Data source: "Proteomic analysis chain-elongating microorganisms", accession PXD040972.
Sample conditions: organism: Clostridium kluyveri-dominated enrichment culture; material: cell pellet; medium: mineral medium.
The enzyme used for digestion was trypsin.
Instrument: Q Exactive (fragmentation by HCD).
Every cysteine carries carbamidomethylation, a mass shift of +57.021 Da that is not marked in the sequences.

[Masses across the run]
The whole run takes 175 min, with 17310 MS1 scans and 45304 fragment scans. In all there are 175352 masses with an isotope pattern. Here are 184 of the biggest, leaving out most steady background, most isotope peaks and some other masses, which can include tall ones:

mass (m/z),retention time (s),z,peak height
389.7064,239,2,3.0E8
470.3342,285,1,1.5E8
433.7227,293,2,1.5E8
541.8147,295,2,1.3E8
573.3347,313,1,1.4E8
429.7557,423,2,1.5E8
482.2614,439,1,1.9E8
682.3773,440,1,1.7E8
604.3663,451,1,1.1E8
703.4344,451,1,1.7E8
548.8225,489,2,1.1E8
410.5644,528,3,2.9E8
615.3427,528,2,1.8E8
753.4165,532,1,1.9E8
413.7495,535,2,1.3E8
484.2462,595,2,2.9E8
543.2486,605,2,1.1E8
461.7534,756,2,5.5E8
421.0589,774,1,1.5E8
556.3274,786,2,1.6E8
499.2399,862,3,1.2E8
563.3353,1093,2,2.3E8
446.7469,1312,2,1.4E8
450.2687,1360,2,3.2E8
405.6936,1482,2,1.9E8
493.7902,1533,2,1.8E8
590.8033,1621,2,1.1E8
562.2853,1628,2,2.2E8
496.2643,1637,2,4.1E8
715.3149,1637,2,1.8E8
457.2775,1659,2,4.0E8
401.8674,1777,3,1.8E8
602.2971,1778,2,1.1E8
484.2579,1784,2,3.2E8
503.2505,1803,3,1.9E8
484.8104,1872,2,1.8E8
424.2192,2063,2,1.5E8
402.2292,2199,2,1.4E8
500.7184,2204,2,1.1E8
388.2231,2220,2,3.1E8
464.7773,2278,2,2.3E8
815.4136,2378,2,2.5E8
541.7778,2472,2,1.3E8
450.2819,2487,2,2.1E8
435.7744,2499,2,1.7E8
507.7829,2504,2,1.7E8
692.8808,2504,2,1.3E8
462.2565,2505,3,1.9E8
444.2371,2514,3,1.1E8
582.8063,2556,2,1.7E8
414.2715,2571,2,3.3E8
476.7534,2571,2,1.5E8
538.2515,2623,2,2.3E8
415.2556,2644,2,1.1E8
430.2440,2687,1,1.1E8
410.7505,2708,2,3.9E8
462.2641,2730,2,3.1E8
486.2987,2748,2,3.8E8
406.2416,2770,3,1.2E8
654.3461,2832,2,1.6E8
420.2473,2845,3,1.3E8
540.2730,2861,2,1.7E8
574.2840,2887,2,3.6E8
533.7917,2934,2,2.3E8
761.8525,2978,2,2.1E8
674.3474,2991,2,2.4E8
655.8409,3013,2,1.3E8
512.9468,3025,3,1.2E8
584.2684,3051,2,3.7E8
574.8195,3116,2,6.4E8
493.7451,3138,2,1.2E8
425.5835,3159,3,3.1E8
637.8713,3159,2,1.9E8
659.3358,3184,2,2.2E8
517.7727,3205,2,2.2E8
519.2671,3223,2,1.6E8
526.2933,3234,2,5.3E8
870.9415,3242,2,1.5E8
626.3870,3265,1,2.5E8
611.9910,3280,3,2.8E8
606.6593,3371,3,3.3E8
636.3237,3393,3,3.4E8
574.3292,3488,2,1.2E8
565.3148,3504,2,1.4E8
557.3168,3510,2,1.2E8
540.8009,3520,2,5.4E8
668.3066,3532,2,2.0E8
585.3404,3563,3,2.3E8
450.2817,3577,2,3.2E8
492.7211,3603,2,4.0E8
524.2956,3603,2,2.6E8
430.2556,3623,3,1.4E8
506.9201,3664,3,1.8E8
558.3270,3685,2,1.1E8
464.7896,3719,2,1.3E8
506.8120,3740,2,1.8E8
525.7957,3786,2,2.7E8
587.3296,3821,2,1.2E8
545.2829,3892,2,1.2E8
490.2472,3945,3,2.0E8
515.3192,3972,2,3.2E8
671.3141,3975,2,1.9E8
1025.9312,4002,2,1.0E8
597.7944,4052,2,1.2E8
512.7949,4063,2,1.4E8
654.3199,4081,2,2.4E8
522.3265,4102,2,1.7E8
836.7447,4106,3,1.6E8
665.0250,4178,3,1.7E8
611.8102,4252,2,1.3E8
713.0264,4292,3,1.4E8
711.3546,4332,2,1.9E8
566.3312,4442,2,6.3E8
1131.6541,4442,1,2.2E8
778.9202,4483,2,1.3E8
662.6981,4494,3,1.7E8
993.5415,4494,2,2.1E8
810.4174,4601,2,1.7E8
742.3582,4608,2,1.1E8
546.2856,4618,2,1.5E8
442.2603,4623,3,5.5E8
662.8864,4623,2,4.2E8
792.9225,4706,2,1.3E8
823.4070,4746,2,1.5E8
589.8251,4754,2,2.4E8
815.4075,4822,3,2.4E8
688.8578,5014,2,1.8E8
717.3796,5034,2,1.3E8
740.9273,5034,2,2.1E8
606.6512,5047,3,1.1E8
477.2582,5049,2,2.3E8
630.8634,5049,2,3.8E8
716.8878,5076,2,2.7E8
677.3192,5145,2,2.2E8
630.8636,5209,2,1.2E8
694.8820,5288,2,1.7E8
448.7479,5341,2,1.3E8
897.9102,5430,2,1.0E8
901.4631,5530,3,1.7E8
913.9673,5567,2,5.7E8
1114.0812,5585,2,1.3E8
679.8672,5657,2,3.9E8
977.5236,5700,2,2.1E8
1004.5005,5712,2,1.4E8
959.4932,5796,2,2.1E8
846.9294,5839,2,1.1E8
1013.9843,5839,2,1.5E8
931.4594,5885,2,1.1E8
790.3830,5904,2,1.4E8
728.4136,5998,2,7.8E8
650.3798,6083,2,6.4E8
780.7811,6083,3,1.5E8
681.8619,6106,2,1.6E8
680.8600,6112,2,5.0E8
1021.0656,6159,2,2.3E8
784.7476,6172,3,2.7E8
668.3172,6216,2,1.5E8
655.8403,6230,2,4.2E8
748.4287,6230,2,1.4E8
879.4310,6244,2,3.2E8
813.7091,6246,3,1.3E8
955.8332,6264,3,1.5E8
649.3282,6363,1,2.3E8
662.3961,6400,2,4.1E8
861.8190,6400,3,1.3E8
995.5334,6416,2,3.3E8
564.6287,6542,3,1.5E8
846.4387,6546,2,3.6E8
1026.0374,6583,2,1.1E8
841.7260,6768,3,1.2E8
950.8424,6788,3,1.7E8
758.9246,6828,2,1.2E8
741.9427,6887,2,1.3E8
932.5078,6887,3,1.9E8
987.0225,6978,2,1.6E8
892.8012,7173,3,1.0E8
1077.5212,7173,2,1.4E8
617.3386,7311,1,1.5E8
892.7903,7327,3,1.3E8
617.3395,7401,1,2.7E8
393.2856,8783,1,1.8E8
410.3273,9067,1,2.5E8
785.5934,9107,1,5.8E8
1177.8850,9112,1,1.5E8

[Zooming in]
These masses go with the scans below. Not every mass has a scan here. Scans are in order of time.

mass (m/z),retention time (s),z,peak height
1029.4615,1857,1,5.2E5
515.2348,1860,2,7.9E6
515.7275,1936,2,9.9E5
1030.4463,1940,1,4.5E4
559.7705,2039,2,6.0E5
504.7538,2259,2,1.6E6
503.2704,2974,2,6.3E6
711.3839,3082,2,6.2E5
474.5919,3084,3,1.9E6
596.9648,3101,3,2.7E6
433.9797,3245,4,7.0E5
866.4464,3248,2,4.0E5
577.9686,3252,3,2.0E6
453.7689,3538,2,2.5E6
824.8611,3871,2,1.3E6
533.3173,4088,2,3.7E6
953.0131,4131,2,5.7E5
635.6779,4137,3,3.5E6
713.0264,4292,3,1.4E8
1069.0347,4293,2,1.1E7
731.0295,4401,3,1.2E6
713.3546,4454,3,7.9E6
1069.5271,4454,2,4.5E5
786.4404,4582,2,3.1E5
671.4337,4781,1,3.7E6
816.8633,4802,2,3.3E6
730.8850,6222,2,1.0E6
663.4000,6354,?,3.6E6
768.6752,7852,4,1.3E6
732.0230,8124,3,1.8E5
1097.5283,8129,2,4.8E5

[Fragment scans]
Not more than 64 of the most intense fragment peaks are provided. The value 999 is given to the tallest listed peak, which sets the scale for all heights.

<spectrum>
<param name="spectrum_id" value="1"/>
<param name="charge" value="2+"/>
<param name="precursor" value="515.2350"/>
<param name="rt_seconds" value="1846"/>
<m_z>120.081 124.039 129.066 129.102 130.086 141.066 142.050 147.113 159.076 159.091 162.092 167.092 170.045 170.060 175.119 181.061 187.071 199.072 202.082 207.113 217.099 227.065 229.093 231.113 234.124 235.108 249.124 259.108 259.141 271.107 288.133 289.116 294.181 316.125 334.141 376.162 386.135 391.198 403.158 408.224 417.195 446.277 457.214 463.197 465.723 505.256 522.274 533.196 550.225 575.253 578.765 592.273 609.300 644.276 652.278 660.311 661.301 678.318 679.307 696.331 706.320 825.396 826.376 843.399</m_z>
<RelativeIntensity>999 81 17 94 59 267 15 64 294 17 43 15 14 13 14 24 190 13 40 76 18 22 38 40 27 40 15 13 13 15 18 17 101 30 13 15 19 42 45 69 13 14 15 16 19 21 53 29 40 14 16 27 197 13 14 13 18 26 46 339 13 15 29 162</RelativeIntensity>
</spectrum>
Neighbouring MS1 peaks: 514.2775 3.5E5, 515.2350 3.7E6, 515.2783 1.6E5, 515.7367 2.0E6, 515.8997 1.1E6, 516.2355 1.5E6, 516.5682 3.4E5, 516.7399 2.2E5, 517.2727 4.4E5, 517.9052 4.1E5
Peak assignments: {"y1 +K": 147.113, "y2 +F": 294.181, "y3 +N": 408.224, "y5 +SN": 609.300, "y6 +S": 696.331, "y7 +F": 843.399, "b2 +GE": 187.071, "b3 +F": 334.141, "y1-H2O": 129.102, "y1-NH3": 130.086, "y3-NH3": 391.198, "y5-NH3": 592.273, "y6-H2O": 678.318, "y6-NH3": 679.307, "y7-H2O": 825.396, "y7-NH3": 826.376, "b3-H2O": 316.125, "b4-H2O": 403.158, "a2": 159.076, "internal-SN": 202.082, "internal-FS-CO": 207.113, "internal-FS-H2O": 217.099, "internal-NN": 229.093, "internal-FS": 235.108, "internal-SSN": 289.116, "internal-NNF": 376.162, "imm(F)": 120.081}
Best hit: GEFSSNNFK - secure

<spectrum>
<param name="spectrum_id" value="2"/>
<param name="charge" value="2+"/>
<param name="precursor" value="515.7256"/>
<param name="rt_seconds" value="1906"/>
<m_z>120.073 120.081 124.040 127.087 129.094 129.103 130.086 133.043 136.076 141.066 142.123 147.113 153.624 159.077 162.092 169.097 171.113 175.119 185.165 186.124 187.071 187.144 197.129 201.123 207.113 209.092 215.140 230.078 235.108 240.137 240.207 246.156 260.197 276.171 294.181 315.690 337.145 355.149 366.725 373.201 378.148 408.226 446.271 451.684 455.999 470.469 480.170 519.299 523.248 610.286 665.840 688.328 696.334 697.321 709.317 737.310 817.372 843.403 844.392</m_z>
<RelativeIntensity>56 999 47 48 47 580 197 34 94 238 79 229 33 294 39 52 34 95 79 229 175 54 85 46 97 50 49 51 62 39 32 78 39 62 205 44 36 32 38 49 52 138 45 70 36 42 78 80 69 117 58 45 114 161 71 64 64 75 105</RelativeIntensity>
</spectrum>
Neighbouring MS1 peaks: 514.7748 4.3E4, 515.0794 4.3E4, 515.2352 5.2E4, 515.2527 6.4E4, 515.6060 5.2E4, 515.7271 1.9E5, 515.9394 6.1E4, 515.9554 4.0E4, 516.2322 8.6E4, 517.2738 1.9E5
Compared with scan 1, this peptide measures about 0.98 Da heavier. Shared peaks include that scan's b2, y1, y2 and y3. Shifted by that mass: that scan's y5 to 610.286, y6 to 697.321, y7 to 844.392.
Peak assignments: {"y1 +K": 147.113, "y2 +F": 294.181, "y3 +N": 408.226, "y4 +N(deam)": 523.248, "y5 +S": 610.286, "y6 +S": 697.321, "y7 +F": 844.392, "b2 +GE": 187.071, "y1-H2O": 129.103, "y1-NH3": 130.086, "y2-H2O": 276.171, "a2": 159.077, "internal-FS-CO": 207.113, "internal-N(deam)N": 230.078, "internal-FS": 235.108, "imm(F)": 120.081}
Best hit: GEFSSN(deam)NFK - probable; alternatively GEFSSNN(deam)FK - outside chance

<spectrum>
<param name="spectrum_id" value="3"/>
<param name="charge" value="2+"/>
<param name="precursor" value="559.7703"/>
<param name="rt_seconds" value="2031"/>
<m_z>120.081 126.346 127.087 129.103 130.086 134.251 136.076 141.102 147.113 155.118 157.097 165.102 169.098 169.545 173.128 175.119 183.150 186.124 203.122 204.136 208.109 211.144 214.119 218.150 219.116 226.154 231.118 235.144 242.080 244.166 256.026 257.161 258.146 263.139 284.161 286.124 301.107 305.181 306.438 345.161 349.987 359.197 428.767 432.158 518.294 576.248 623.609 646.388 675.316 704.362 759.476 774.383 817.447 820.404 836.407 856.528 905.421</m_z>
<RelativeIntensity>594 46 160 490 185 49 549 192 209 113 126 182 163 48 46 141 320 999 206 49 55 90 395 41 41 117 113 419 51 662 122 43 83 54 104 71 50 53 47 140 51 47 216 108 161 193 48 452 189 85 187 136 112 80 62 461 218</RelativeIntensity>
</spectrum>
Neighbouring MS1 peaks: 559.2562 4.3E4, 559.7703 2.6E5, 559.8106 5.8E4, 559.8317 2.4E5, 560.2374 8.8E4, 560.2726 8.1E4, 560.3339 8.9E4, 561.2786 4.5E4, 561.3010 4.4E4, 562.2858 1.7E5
Peak assignments: {"y1 +K": 147.113, "y2 +P": 244.166, "y3 +D": 359.197, "y5 +GC": 576.248, "y6 +V": 675.316, "y7 +V": 774.383, "y8 +M": 905.421, "b2 +NV": 214.119, "b3 +M": 345.161, "y1-H2O": 129.103, "y1-NH3": 130.086, "y2-H2O": 226.154, "a2": 186.124, "internal-VGCD": 432.158}
Best hit: NVMVVGCDPK - secure

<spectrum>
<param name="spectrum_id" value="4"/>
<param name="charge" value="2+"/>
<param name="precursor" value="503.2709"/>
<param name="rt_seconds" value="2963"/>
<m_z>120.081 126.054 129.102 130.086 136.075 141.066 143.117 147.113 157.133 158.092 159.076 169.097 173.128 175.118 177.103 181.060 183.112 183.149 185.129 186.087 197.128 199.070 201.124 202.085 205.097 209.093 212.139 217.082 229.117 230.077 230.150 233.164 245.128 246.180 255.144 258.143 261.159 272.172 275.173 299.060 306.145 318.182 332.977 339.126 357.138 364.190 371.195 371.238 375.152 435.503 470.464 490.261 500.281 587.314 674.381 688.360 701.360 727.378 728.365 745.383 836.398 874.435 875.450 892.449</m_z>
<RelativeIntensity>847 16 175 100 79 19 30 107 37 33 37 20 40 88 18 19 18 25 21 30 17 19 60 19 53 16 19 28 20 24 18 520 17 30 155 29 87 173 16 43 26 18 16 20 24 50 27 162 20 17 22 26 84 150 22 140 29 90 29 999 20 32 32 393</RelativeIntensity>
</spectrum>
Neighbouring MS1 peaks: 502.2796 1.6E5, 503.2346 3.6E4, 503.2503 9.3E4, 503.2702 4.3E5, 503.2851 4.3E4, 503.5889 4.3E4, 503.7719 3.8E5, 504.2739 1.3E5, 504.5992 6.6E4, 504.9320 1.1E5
Peak assignments: {"y1 +R": 175.118, "y2 +P": 272.172, "y3 +V": 371.238, "y4 +E": 500.281, "y5 +S": 587.314, "y6 +T": 688.360, "y7 +G": 745.383, "y8 +F": 892.449, "b2 +IF": 261.159, "b3 +G": 318.182, "y1-NH3": 158.092, "y2-NH3": 255.144, "y7-H2O": 727.378, "y7-H2O^2": 364.190, "y8-H2O": 874.435, "a2": 233.164, "internal-GT-H2O": 141.066, "internal-GT": 159.076, "internal-FG-CO": 177.103, "internal-VP": 197.128, "internal-SE-H2O": 199.070, "internal-EV-CO": 201.124, "internal-FG": 205.097, "internal-SE": 217.082, "internal-EV": 229.117, "internal-FGT": 306.145, "internal-GTSE": 375.152, "imm(F)": 120.081}
Best hit: IFGTSEVPR - secure

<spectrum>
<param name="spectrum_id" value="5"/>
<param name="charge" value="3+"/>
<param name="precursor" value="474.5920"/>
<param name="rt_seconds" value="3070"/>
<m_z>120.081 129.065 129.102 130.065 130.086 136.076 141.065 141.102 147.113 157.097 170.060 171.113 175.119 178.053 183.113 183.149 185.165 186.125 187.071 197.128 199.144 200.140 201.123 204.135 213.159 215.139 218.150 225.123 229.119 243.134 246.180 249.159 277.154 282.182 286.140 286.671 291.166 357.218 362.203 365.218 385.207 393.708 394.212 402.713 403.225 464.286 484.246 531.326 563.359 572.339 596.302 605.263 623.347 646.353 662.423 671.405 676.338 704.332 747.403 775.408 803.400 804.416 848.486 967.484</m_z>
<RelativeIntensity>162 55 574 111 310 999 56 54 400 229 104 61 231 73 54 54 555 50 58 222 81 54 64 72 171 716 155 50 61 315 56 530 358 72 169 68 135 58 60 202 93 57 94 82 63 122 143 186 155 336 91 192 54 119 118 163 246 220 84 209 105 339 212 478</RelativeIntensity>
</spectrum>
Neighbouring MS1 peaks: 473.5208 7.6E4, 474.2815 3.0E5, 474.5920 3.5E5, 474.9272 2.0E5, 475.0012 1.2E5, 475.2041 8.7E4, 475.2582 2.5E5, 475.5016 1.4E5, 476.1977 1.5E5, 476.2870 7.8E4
Peak assignments: {"y1 +R": 175.119, "y3 +VE": 403.225, "y4 +K": 531.326, "y5 +D": 646.353, "y6 +T": 747.403, "y7 +G": 804.416, "y7^2": 402.713, "y8 +Y": 967.484, "y8^2": 484.246, "b2 +VL": 213.159, "y7-H2O^2": 393.708, "y10-H2O^2": 596.302, "a2": 185.165, "imm(Y)": 136.076}
Best hit: VLEIYGTDKVER - secure

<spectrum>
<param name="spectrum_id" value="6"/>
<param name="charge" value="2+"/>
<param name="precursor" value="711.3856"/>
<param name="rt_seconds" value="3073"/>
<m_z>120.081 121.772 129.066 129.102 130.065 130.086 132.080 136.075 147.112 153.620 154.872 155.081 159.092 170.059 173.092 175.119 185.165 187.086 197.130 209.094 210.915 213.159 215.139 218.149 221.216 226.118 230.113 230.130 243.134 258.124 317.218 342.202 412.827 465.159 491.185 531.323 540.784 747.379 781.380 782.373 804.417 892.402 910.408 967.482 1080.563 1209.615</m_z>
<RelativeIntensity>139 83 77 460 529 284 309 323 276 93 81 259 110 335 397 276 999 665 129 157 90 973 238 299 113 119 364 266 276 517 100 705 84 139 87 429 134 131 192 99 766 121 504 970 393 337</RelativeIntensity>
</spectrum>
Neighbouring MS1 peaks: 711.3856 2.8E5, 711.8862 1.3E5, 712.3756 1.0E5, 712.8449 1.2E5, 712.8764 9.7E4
The same neutral mass as scan 5, in a different charge state and at about the same time. Shared peaks include scan 5's b2, y1, y4, y7 and y8.
Peak assignments: {"y1 +R": 175.119, "y4 +KVE": 531.323, "y7 +GTD": 804.417, "y8 +Y": 967.482, "y9 +I": 1080.563, "y9^2": 540.784, "y10 +E": 1209.615, "b2 +VL": 213.159, "b3 +E": 342.202, "a2": 185.165, "internal-LE-CO": 215.139, "internal-LE": 243.134, "imm(Y)": 136.075}
Best hit: VLEIYGTDKVER - secure

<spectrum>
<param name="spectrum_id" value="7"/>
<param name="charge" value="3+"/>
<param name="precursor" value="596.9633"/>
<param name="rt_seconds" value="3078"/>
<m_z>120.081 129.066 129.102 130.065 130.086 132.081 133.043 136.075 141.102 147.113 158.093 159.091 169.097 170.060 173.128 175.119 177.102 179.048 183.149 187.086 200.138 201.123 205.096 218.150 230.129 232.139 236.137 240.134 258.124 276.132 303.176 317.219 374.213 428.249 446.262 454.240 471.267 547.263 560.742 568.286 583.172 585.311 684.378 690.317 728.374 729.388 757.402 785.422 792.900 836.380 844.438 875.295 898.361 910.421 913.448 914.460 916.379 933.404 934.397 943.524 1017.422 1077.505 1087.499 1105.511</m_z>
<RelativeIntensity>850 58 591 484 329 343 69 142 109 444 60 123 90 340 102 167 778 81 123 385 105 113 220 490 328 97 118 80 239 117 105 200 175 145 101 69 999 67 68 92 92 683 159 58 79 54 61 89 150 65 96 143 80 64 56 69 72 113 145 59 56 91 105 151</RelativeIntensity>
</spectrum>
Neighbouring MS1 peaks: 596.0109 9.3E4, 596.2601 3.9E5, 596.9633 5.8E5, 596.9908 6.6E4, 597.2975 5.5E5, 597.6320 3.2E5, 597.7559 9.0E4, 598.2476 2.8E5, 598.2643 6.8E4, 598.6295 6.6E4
Peak assignments: {"y1 +R": 175.119, "y2 +G": 232.139, "y3 +A": 303.176, "y4 +A": 374.213, "y5 +P": 471.267, "y5^2": 236.137, "y6 +N": 585.311, "y7 +V": 684.378, "y8 +T": 785.422, "y14^2": 728.374, "y15^2 +E": 792.900, "b2 +GF": 205.096, "b5 +EGR": 547.263, "b7 +PL": 757.402, "b8 +S": 844.438, "b10 +CT": 1105.511, "y1-NH3": 158.093, "y5-NH3": 454.240, "y6-NH3": 568.286, "b2-H2O": 187.086, "b10-H2O": 1087.499, "a2": 177.102, "internal-AG": 129.066, "internal-PA-CO": 141.102, "internal-PA": 169.097, "internal-LS-CO": 173.128, "internal-LS": 201.123, "internal-PAA": 240.134, "imm(F)": 120.081, "imm(C(cam))": 133.043}
Best hit: GFEGRPLSCTVNPAAGR - secure

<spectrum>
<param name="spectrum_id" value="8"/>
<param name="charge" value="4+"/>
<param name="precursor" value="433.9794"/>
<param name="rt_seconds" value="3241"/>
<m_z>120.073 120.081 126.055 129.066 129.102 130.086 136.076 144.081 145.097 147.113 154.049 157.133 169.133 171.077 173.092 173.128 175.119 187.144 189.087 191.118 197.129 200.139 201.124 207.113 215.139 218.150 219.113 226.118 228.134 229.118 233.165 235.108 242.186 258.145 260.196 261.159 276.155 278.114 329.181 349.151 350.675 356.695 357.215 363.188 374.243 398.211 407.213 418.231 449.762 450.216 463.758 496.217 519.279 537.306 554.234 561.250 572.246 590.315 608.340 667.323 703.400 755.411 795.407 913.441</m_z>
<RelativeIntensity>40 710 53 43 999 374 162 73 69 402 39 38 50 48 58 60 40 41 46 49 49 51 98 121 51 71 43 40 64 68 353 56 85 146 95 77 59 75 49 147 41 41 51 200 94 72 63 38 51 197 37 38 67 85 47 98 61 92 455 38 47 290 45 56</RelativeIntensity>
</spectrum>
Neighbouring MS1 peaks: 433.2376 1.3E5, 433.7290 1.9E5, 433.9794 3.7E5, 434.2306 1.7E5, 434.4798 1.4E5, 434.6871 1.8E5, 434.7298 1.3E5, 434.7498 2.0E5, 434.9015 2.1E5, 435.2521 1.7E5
Peak assignments: {"y1 +K": 147.113, "y2 +E": 276.155, "y3 +S": 363.188, "y4 +S": 450.216, "b2 +LK": 242.186, "b6^2": 356.695, "b7^2 +T": 407.213, "b8^2 +I": 463.758, "y1-H2O": 129.102, "y1-NH3": 130.086, "y2-H2O": 258.145, "y3-H2O^2": 173.092, "y5-NH3": 561.250, "b7-H2O^2": 398.211, "imm(F)": 120.081}
Best hit: LKAFDHTILDQSSEK at M+1 - secure

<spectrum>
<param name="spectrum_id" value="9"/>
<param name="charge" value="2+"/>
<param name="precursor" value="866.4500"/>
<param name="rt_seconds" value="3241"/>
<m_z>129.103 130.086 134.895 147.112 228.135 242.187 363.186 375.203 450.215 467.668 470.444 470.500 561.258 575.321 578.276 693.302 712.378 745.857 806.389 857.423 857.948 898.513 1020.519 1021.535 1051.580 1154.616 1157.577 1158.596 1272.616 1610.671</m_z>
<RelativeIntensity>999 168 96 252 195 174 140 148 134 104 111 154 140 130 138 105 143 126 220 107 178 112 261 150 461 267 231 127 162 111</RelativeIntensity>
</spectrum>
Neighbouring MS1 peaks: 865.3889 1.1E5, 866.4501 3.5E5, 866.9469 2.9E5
Peak assignments: {"y1 +K": 147.112, "y3 +SE": 363.186, "y4 +S": 450.215, "y5 +Q": 578.276, "y6 +D": 693.302, "y7 +L": 806.389, "y9 +TI": 1020.519, "y10 +H": 1157.577, "y11 +D": 1272.616, "y13^2 +AF": 745.857, "b2 +LK": 242.187, "b5 +AFD": 575.321, "b6 +H": 712.378, "b10": 1154.616, "y1-H2O": 129.103, "y1-NH3": 130.086}
Best hit: LKAFDHTILDQSSEK - secure

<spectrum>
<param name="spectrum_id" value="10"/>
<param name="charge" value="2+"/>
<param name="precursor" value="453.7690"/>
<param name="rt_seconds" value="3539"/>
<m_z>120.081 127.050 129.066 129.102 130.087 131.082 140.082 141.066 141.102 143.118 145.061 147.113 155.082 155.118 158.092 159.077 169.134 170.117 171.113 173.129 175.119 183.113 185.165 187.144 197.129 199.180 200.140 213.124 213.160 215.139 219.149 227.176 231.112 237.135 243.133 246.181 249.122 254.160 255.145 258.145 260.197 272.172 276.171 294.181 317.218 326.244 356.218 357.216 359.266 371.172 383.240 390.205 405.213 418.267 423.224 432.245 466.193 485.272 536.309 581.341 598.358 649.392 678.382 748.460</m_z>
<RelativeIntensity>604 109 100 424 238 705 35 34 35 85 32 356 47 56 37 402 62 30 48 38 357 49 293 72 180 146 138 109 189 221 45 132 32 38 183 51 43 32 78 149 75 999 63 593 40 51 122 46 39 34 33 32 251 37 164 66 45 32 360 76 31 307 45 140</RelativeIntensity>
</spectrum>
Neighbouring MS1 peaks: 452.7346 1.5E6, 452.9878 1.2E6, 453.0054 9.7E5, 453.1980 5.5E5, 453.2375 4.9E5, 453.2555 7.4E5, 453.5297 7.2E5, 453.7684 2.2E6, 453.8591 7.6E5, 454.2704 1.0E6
Peak assignments: none made
Best hit: no reliable match

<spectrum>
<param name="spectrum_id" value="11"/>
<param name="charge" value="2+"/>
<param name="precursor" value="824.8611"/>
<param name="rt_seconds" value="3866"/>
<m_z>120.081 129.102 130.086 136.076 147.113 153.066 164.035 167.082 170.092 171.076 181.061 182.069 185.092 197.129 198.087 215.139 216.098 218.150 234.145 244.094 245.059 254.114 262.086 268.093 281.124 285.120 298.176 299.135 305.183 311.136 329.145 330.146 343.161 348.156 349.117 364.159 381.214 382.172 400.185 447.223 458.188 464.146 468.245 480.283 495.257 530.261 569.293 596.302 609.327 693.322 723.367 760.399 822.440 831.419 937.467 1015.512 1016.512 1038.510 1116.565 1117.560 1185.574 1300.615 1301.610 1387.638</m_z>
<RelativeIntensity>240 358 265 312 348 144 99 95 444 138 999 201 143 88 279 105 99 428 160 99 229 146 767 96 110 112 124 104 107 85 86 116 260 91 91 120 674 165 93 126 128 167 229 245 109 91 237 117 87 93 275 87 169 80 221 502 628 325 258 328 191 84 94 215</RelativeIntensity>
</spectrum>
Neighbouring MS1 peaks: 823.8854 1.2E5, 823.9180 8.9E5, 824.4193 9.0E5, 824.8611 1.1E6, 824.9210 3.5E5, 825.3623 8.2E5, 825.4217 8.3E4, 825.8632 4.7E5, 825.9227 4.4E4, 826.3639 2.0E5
Peak assignments: {"y1 +K": 147.113, "y2 +A": 218.150, "y3 +Y": 381.214, "y4 +V": 480.283, "y5 +E": 609.327, "y6 +N": 723.367, "y7 +V": 822.440, "y8 +D": 937.467, "y9 +T": 1038.510, "y10 +F": 1185.574, "y11 +D": 1300.615, "y12 +S": 1387.638, "b2 +NM(ox)": 262.086, "b3 +S": 349.117, "b4 +D": 464.146, "y1-H2O": 129.102, "y1-NH3": 130.086, "b2-CH4SO": 198.087, "b2-NH3": 245.059, "b3-CH4SO": 285.120, "internal-DVN": 329.145, "internal-VNE": 343.161, "internal-DVNE": 458.188, "imm(F)": 120.081, "imm(Y)": 136.076, "y11 M+1": 1301.610}
Best hit: NM(ox)SDFTDVNEVYAK - secure

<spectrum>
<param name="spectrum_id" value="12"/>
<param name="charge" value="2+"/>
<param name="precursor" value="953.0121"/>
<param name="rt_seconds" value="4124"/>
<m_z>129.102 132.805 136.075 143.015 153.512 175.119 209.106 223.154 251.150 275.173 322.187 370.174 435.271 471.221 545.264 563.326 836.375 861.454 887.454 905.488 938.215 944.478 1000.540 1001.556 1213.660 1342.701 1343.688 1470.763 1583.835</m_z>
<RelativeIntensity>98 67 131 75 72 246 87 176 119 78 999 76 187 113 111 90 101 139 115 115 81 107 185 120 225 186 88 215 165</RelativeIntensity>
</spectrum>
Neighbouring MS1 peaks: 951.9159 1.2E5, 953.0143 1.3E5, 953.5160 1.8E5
Peak assignments: {"y1 +R": 175.119, "y5": 545.264, "y8 +TIQ": 887.454, "y9 +L": 1000.540, "y11 +NV": 1213.660, "y12 +E": 1342.701, "y13 +Q": 1470.763, "y14 +I": 1583.835, "b3 +IAH": 322.187, "b4 +I": 435.271, "b5 +Q": 563.326, "b8 +ENV": 905.488, "y3-NH3": 370.174, "b9-NH3": 1001.556, "internal-HI-CO": 223.154, "internal-HI": 251.150, "internal-QENV": 471.221}
Best hit: IAHIQENVLTIQTGPDR - secure

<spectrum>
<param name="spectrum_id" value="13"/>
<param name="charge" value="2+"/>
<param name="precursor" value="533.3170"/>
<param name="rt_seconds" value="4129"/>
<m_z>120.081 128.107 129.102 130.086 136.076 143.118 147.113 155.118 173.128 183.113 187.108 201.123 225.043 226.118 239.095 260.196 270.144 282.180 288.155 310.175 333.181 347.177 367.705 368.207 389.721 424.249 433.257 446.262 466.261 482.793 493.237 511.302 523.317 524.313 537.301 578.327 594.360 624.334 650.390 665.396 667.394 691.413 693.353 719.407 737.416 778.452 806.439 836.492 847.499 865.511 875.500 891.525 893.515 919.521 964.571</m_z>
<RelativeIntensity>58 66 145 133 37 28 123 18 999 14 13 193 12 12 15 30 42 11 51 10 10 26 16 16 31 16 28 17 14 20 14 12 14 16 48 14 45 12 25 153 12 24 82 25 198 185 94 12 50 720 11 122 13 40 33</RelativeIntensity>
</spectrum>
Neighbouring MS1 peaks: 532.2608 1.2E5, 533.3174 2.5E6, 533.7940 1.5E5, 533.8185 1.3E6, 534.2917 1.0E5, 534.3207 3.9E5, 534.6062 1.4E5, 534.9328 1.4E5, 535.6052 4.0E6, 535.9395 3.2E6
Peak assignments: {"y1 +K": 147.113, "y2 +I": 260.196, "y5 +YEL": 665.396, "y7 +SL": 865.511, "y7^2": 433.257, "b2 +SI": 201.123, "b3 +S": 288.155, "b6 +LYE": 693.353, "b7 +L": 806.439, "b8 +I": 919.521, "y1-H2O": 129.102, "y1-NH3": 130.086, "y7-H2O": 847.499, "y7-H2O^2": 424.249, "b2-H2O": 183.113, "b3-H2O": 270.144, "a2": 173.128, "a8": 891.525, "precursor-H2O^2": 524.313, "imm(Y)": 136.076}
Best hit: SISLYELIK - uncertain

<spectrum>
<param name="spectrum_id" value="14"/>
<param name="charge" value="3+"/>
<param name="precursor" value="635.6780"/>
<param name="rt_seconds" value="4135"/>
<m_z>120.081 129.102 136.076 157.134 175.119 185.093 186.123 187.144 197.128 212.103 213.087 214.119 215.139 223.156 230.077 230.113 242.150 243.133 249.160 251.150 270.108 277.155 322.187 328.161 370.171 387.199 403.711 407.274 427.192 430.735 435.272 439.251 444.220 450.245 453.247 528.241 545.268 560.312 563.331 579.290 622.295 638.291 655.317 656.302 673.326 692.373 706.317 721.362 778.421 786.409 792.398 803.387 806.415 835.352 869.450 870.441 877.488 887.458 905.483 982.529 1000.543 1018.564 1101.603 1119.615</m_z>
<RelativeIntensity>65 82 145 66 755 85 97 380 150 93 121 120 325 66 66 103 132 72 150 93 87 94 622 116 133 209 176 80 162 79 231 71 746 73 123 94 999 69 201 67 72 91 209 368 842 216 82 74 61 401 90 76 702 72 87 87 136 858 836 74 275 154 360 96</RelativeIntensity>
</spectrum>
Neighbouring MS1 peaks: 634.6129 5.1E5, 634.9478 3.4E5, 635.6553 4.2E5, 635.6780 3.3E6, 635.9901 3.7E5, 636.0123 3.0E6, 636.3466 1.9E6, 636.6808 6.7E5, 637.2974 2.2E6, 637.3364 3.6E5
The same neutral mass as scan 12, in a different charge state and at about the same time. Shared peaks include scan 12's b3, b4, b5, b8, y1, y5, y8 and y9.
Peak assignments: {"y1 +R": 175.119, "y3 +PD": 387.199, "y4 +G": 444.220, "y5 +T": 545.268, "y6 +Q": 673.326, "y7 +I": 786.409, "y8 +T": 887.458, "y9 +L": 1000.543, "b3 +IAH": 322.187, "b4 +I": 435.272, "b5 +Q": 563.331, "b6 +E": 692.373, "b7 +N": 806.415, "b7^2": 403.711, "b8 +V": 905.483, "b8^2": 453.247, "b9 +L": 1018.564, "b10 +T": 1119.615, "b10^2": 560.312, "y3-NH3": 370.171, "y4-NH3": 427.192, "y5-NH3": 528.241, "y6-H2O": 655.317, "y6-NH3": 656.302, "y6-H2O^2": 328.161, "y8-H2O": 869.450, "y9-H2O": 982.529, "b10-H2O": 1101.603, "a2": 157.134, "a4": 407.274, "a7": 778.421, "a8": 877.488, "internal-PD-CO": 185.093, "internal-NV-CO": 186.123, "internal-LT-CO": 187.144, "internal-LT-H2O": 197.128, "internal-QT-H2O": 212.103, "internal-PD": 213.087, "internal-NV": 214.119, "internal-LT": 215.139, "internal-HI-CO": 223.156, "internal-QT": 230.113, "internal-IQ": 242.150, "internal-HI": 251.150, "internal-GPD": 270.108, "internal-AHIQ": 450.245}
Best hit: IAHIQENVLTIQTGPDR - secure

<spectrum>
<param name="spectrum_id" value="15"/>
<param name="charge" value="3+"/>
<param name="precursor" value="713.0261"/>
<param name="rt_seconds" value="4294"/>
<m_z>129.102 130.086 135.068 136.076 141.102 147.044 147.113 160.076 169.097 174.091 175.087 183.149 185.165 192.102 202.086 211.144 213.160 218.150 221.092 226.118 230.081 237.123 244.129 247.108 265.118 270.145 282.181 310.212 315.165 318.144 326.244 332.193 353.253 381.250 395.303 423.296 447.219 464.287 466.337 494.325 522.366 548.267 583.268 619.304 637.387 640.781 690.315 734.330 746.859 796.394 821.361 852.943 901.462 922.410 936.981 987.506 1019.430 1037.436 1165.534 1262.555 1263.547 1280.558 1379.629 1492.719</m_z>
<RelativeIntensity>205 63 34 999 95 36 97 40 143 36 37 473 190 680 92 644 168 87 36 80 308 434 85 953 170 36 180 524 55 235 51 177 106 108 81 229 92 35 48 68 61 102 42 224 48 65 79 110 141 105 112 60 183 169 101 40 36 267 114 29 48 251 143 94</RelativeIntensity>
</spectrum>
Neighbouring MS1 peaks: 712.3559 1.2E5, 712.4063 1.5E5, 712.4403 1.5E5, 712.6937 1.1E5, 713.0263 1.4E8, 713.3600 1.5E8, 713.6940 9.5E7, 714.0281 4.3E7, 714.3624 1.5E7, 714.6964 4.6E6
Peak assignments: {"y1 +K": 147.113, "y2 +A": 218.150, "y3 +N": 332.193, "y4 +D": 447.219, "y5 +T": 548.267, "y6 +A": 619.304, "y7 +D": 734.330, "y8 +S": 821.361, "y9 +T": 922.410, "y10 +D": 1037.436, "y11 +K": 1165.534, "y11^2": 583.268, "y12 +D": 1280.558, "y12^2": 640.781, "y13 +V": 1379.629, "y13^2": 690.315, "y14 +L": 1492.719, "y14^2": 746.859, "y15^2 +V": 796.394, "y16^2 +L": 852.943, "y17^2 +P": 901.462, "y18^2 +A": 936.981, "y19^2 +T": 987.506, "b2 +YT": 265.118, "y1-H2O": 129.102, "y1-NH3": 130.086, "y3-NH3": 315.165, "y10-H2O": 1019.430, "y12-H2O": 1262.555, "b2-H2O": 247.108, "b3-H2O": 318.144, "a2": 237.123, "internal-AP-CO": 141.102, "internal-AP": 169.097, "internal-PL-CO": 183.149, "internal-LV-CO": 185.165, "internal-PL": 211.144, "internal-LV": 213.160, "internal-DK": 244.129, "internal-TAP": 270.145, "internal-APL": 282.181, "internal-PLV": 310.212, "internal-LVL": 326.244, "internal-APLV": 381.250, "internal-PLVL": 423.296, "internal-PLVLV": 522.366, "internal-PLVLVD": 637.387, "imm(Y)": 136.076}
Best hit: YTAPLVLVDKDTSDATDNAK - secure

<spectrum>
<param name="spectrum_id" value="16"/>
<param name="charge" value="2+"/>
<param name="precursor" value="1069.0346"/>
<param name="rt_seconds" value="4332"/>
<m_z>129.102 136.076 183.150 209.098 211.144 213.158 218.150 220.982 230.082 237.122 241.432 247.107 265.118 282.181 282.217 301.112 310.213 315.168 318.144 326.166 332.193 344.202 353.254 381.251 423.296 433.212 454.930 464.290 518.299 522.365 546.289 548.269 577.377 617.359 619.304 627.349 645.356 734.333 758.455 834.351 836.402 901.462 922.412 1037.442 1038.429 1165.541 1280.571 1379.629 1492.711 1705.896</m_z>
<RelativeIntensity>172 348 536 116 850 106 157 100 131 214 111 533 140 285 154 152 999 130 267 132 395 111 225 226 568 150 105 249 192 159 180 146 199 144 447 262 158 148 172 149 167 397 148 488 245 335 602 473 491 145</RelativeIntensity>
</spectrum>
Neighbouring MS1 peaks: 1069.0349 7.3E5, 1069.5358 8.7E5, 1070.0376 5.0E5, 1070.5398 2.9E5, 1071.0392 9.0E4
Same neutral mass as scan 15, in a different charge state. The peaks in common include that scan's y7, y9, y10, y11, y12, y13, y14 and y17^2.
Peak assignments: {"y2 +AK": 218.150, "y3 +N": 332.193, "y5 +TD": 548.269, "y6 +A": 619.304, "y7 +D": 734.333, "y9 +TS": 922.412, "y10 +D": 1037.442, "y11 +K": 1165.541, "y12 +D": 1280.571, "y13 +V": 1379.629, "y14 +L": 1492.711, "y17^2 +PLV": 901.462, "b2 +YT": 265.118, "b4 +AP": 433.212, "b5 +L": 546.289, "b6 +V": 645.356, "b7 +L": 758.455, "y1-H2O": 129.102, "y3-NH3": 315.168, "b2-H2O": 247.107, "b3-H2O": 318.144, "b6-H2O": 627.349, "a2": 237.122, "a5": 518.299, "internal-PL-CO": 183.150, "internal-PL": 211.144, "internal-LV": 213.158, "internal-APL": 282.181, "internal-DNA": 301.112, "internal-PLV": 310.213, "internal-APLV": 381.251, "internal-PLVL": 423.296, "internal-PLVLV": 522.365, "imm(Y)": 136.076}
Best hit: YTAPLVLVDKDTSDATDNAK - secure

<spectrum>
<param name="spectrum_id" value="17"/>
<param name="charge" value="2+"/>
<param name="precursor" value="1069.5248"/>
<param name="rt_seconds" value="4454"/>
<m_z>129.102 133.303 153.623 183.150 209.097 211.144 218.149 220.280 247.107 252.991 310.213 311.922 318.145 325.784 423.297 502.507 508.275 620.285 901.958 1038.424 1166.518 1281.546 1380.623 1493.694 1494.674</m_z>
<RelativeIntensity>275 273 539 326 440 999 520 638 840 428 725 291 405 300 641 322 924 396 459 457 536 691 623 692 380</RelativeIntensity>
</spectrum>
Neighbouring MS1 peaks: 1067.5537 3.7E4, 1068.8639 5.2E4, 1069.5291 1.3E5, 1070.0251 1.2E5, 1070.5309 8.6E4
Compared with scan 15, this peptide measures about 0.98 Da heavier. Shared peaks include that scan's y2. Shifted by that mass: scan 15's y6 to 620.285, y10 to 1038.424, y11 to 1166.518, y12 to 1281.546, y13 to 1380.623.
Peak assignments: {"y2 +AK": 218.149, "y6": 620.285, "y10": 1038.424, "y11 +K": 1166.518, "y12 +D": 1281.546, "y13 +V": 1380.623, "y14 +L": 1493.694, "y17^2 +PLV": 901.958, "y1-H2O": 129.102, "b2-H2O": 247.107, "b3-H2O": 318.145, "internal-PL-CO": 183.150, "internal-PL": 211.144, "internal-PLV": 310.213, "internal-PLVL": 423.297}
Best hit: YTAPLVLVDKDTSDATDN(deam)AK - probable

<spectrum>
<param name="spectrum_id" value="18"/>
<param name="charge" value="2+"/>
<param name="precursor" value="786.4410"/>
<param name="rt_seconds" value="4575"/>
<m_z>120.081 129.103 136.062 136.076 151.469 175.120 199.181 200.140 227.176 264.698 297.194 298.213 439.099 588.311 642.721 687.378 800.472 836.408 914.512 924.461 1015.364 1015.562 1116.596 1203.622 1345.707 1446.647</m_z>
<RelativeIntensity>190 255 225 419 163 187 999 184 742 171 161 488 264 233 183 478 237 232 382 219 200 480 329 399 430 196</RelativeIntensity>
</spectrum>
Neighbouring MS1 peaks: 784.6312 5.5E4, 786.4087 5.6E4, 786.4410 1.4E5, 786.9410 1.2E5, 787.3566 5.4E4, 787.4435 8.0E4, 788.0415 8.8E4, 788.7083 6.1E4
Peak assignments: {"y1 +R": 175.120, "y5": 588.311, "y6 +V": 687.378, "y7 +L": 800.472, "y8 +N": 914.512, "y9 +T": 1015.562, "y10 +T": 1116.596, "y11 +S": 1203.622, "y13 +AA": 1345.707, "b2 +II": 227.176, "b3 +A": 298.213, "a2": 199.181}
Best hit: IIAASTTNLVNEAVR - secure

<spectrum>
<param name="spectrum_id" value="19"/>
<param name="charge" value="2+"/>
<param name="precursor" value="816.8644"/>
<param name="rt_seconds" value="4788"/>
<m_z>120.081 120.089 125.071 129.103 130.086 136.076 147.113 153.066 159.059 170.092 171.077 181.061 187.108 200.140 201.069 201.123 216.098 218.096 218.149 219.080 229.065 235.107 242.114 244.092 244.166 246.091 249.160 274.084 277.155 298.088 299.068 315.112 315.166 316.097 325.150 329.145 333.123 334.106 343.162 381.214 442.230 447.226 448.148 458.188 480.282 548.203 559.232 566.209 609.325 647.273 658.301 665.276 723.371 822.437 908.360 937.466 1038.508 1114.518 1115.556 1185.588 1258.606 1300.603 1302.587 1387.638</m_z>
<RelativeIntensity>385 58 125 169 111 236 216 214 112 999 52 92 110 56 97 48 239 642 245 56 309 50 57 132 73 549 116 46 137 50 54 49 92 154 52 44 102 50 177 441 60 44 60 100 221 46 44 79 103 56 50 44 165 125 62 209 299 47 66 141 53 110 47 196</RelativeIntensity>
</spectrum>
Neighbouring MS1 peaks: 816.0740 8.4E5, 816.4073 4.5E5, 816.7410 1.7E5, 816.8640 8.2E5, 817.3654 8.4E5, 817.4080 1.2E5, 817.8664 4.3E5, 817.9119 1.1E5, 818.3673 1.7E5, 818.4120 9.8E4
Relative to scan 11, the neutral mass is about 15.99 Da lighter. Shared peaks include scan 11's y5, y6, y7, y8, y9, y10, y11 and y12. Moved by the same mass: that scan's b2 to 246.091, b3 to 333.123, b4 to 448.148.
Peak assignments: {"y1 +K": 147.113, "y2 +A": 218.149, "y3 +Y": 381.214, "y4 +V": 480.282, "y5 +E": 609.325, "y6 +N": 723.371, "y7 +V": 822.437, "y8 +D": 937.466, "y9 +T": 1038.508, "y10 +F": 1185.588, "y11 +D": 1300.603, "y12 +S": 1387.638, "b2 +NM": 246.091, "b3 +S": 333.123, "b4 +D": 448.148, "y1-H2O": 129.103, "y1-NH3": 130.086, "y2-H2O": 200.140, "y2-NH3": 201.123, "b2-NH3": 229.065, "b3-H2O": 315.112, "b3-NH3": 316.097, "a2": 218.096, "internal-MS-H2O": 201.069, "internal-NE-CO": 216.098, "internal-MS": 219.080, "internal-YA": 235.107, "internal-NE": 244.092, "internal-VNE-H2O": 325.150, "internal-DVN": 329.145, "internal-MSD": 334.106, "internal-VNE": 343.162, "internal-VNEV": 442.230, "internal-DVNE": 458.188, "imm(F)": 120.081, "imm(Y)": 136.076}
Best hit: NMSDFTDVNEVYAK - secure

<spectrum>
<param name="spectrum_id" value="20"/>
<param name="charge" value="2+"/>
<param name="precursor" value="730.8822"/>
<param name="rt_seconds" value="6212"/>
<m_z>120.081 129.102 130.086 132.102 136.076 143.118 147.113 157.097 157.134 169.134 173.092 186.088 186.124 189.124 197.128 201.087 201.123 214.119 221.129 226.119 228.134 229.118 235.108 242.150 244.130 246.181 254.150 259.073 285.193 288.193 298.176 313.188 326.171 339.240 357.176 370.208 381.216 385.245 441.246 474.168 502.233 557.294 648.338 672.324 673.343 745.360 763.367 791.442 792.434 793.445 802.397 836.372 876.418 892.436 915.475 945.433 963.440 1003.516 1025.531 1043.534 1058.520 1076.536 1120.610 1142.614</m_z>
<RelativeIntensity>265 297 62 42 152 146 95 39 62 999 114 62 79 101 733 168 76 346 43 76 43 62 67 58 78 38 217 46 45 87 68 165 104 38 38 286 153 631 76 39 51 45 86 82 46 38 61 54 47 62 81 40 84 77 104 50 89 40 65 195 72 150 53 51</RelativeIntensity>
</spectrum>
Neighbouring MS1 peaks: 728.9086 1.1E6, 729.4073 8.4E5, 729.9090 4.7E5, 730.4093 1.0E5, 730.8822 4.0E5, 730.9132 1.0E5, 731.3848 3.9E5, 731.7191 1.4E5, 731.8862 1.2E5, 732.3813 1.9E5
Peak assignments: {"y1 +I": 132.102, "y2 +G": 189.124, "y3 +V": 288.193, "y4 +P": 385.245, "b2 +AE": 201.087, "b5 +IDK": 557.294, "b6 +D": 672.324, "b8 +GF": 876.418, "b9 +S": 963.440, "b10 +I": 1076.536, "b9-H2O": 945.433, "b10-H2O": 1058.520, "a2": 173.092, "internal-PVG": 254.150, "internal-SIP": 298.176, "imm(F)": 120.081}
Best hit: AEIDKDGFSIPVGI - secure

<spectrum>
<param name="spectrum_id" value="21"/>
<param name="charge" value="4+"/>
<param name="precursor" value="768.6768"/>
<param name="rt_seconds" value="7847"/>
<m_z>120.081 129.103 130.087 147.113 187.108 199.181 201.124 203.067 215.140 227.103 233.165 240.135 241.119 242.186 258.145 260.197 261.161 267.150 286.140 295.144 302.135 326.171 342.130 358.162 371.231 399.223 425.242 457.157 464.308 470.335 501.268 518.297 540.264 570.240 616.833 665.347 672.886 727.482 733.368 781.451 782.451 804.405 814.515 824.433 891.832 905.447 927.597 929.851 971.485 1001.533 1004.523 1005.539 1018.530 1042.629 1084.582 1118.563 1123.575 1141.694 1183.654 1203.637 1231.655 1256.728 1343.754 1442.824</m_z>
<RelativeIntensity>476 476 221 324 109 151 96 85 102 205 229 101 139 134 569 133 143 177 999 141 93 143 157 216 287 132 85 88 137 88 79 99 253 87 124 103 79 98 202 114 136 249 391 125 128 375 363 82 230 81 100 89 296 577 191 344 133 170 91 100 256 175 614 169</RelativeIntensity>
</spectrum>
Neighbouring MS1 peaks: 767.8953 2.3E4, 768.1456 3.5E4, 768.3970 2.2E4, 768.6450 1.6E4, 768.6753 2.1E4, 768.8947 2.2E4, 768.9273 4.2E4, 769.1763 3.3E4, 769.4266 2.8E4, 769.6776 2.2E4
Peak assignments: {"y1 +K": 147.113, "y2 +L": 260.197, "y4 +PL": 470.335, "y6 +TR": 727.482, "y7 +S": 814.515, "y8 +I": 927.597, "y8^2": 464.308, "y9 +D": 1042.629, "y10 +V": 1141.694, "y11 +D": 1256.728, "y12 +S": 1343.754, "y13 +V": 1442.824, "y23^3": 891.832, "b3 +N(deam)GI": 286.140, "b4 +I": 399.223, "y1-H2O": 129.103, "y1-NH3": 130.087, "y2-H2O": 242.186, "a3": 258.145, "a4": 371.231, "internal-VS": 187.108, "internal-IS": 201.124, "internal-SD": 203.067, "internal-IF-CO": 233.165, "internal-IF": 261.161, "internal-FF-CO": 267.150, "internal-FF": 295.144, "internal-VSD": 302.135, "imm(F)": 120.081}
Best hit: N(deam)GIIFFVDRPLENIVSDVDISTRPLLK - probable

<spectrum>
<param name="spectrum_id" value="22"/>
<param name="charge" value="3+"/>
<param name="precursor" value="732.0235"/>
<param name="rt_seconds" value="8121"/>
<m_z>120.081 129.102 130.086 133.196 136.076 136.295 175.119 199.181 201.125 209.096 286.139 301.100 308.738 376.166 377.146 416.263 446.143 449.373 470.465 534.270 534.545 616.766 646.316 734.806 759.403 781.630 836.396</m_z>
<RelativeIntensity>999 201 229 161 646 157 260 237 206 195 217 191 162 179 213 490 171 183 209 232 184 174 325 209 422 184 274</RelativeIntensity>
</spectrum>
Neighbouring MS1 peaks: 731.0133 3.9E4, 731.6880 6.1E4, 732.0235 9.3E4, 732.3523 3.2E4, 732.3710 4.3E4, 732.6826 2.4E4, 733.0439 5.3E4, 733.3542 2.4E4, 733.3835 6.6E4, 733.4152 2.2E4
Peak assignments: {"y1 +R": 175.119, "y4 +AVA": 416.263, "y6 +DD": 646.316, "y7 +I": 759.403, "b3 +FND": 377.146, "internal-DAV": 286.139, "imm(F)": 120.081, "imm(Y)": 136.076}
Best hit: FNDAGIEYFYTLIDDAVAR at M+1 - probable

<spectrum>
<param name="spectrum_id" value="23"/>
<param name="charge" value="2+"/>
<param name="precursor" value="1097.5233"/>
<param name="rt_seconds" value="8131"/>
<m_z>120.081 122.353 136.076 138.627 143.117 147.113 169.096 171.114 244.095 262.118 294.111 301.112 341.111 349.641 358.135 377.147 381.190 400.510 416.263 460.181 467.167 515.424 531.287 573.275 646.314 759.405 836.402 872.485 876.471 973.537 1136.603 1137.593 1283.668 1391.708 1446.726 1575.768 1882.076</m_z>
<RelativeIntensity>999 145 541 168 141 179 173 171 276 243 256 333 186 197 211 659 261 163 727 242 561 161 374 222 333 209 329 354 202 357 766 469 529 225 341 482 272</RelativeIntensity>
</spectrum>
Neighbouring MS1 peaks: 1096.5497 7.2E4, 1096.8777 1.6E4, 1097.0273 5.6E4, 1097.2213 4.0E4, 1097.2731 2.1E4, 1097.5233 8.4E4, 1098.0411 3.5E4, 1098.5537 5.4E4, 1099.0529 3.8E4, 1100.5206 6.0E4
Peak assignments: {"y4": 416.263, "y5 +D": 531.287, "y6 +D": 646.314, "y7 +I": 759.405, "y8 +L": 872.485, "y9 +T": 973.537, "y10 +Y": 1136.603, "y11 +F": 1283.668, "y12 +Y": 1446.726, "y13 +E": 1575.768, "b2 +FN": 262.118, "b3 +D": 377.147, "y14-NH3^2": 836.402, "internal-GI-CO": 143.117, "internal-GI": 171.114, "internal-DAG": 244.095, "internal-NDAG": 358.135, "imm(F)": 120.081, "imm(Y)": 136.076}
Best hit: FNDAGIEYFYTLIDDAVAR at M+1 - secure

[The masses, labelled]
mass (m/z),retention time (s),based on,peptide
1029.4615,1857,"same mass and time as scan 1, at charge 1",GEFSSNNFK
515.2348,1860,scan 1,GEFSSNNFK
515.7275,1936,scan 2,GEFSSN(deam)NFK (site uncertain)
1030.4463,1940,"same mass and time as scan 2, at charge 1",GEFSSN(deam)NFK (site uncertain)
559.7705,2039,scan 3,NVMVVGCDPK
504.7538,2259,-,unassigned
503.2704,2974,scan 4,IFGTSEVPR
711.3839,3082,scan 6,VLEIYGTDKVER
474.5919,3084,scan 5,VLEIYGTDKVER
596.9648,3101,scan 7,GFEGRPLSCTVNPAAGR
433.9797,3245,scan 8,LKAFDHTILDQSSEK at M+1
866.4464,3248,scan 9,LKAFDHTILDQSSEK
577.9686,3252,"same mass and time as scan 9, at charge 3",LKAFDHTILDQSSEK
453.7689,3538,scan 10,unassigned
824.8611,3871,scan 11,NM(ox)SDFTDVNEVYAK
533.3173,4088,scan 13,SISLYELIK (uncertain)
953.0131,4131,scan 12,IAHIQENVLTIQTGPDR
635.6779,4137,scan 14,IAHIQENVLTIQTGPDR
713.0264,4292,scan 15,YTAPLVLVDKDTSDATDNAK
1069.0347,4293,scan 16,YTAPLVLVDKDTSDATDNAK
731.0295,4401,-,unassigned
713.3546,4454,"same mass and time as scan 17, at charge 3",YTAPLVLVDKDTSDATDN(deam)AK
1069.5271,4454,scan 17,YTAPLVLVDKDTSDATDN(deam)AK
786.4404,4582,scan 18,IIAASTTNLVNEAVR
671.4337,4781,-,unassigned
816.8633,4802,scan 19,NMSDFTDVNEVYAK
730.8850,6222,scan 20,AEIDKDGFSIPVGI
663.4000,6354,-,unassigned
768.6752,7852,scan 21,N(deam)GIIFFVDRPLENIVSDVDISTRPLLK
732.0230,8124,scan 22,FNDAGIEYFYTLIDDAVAR at M+1
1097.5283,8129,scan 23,FNDAGIEYFYTLIDDAVAR at M+1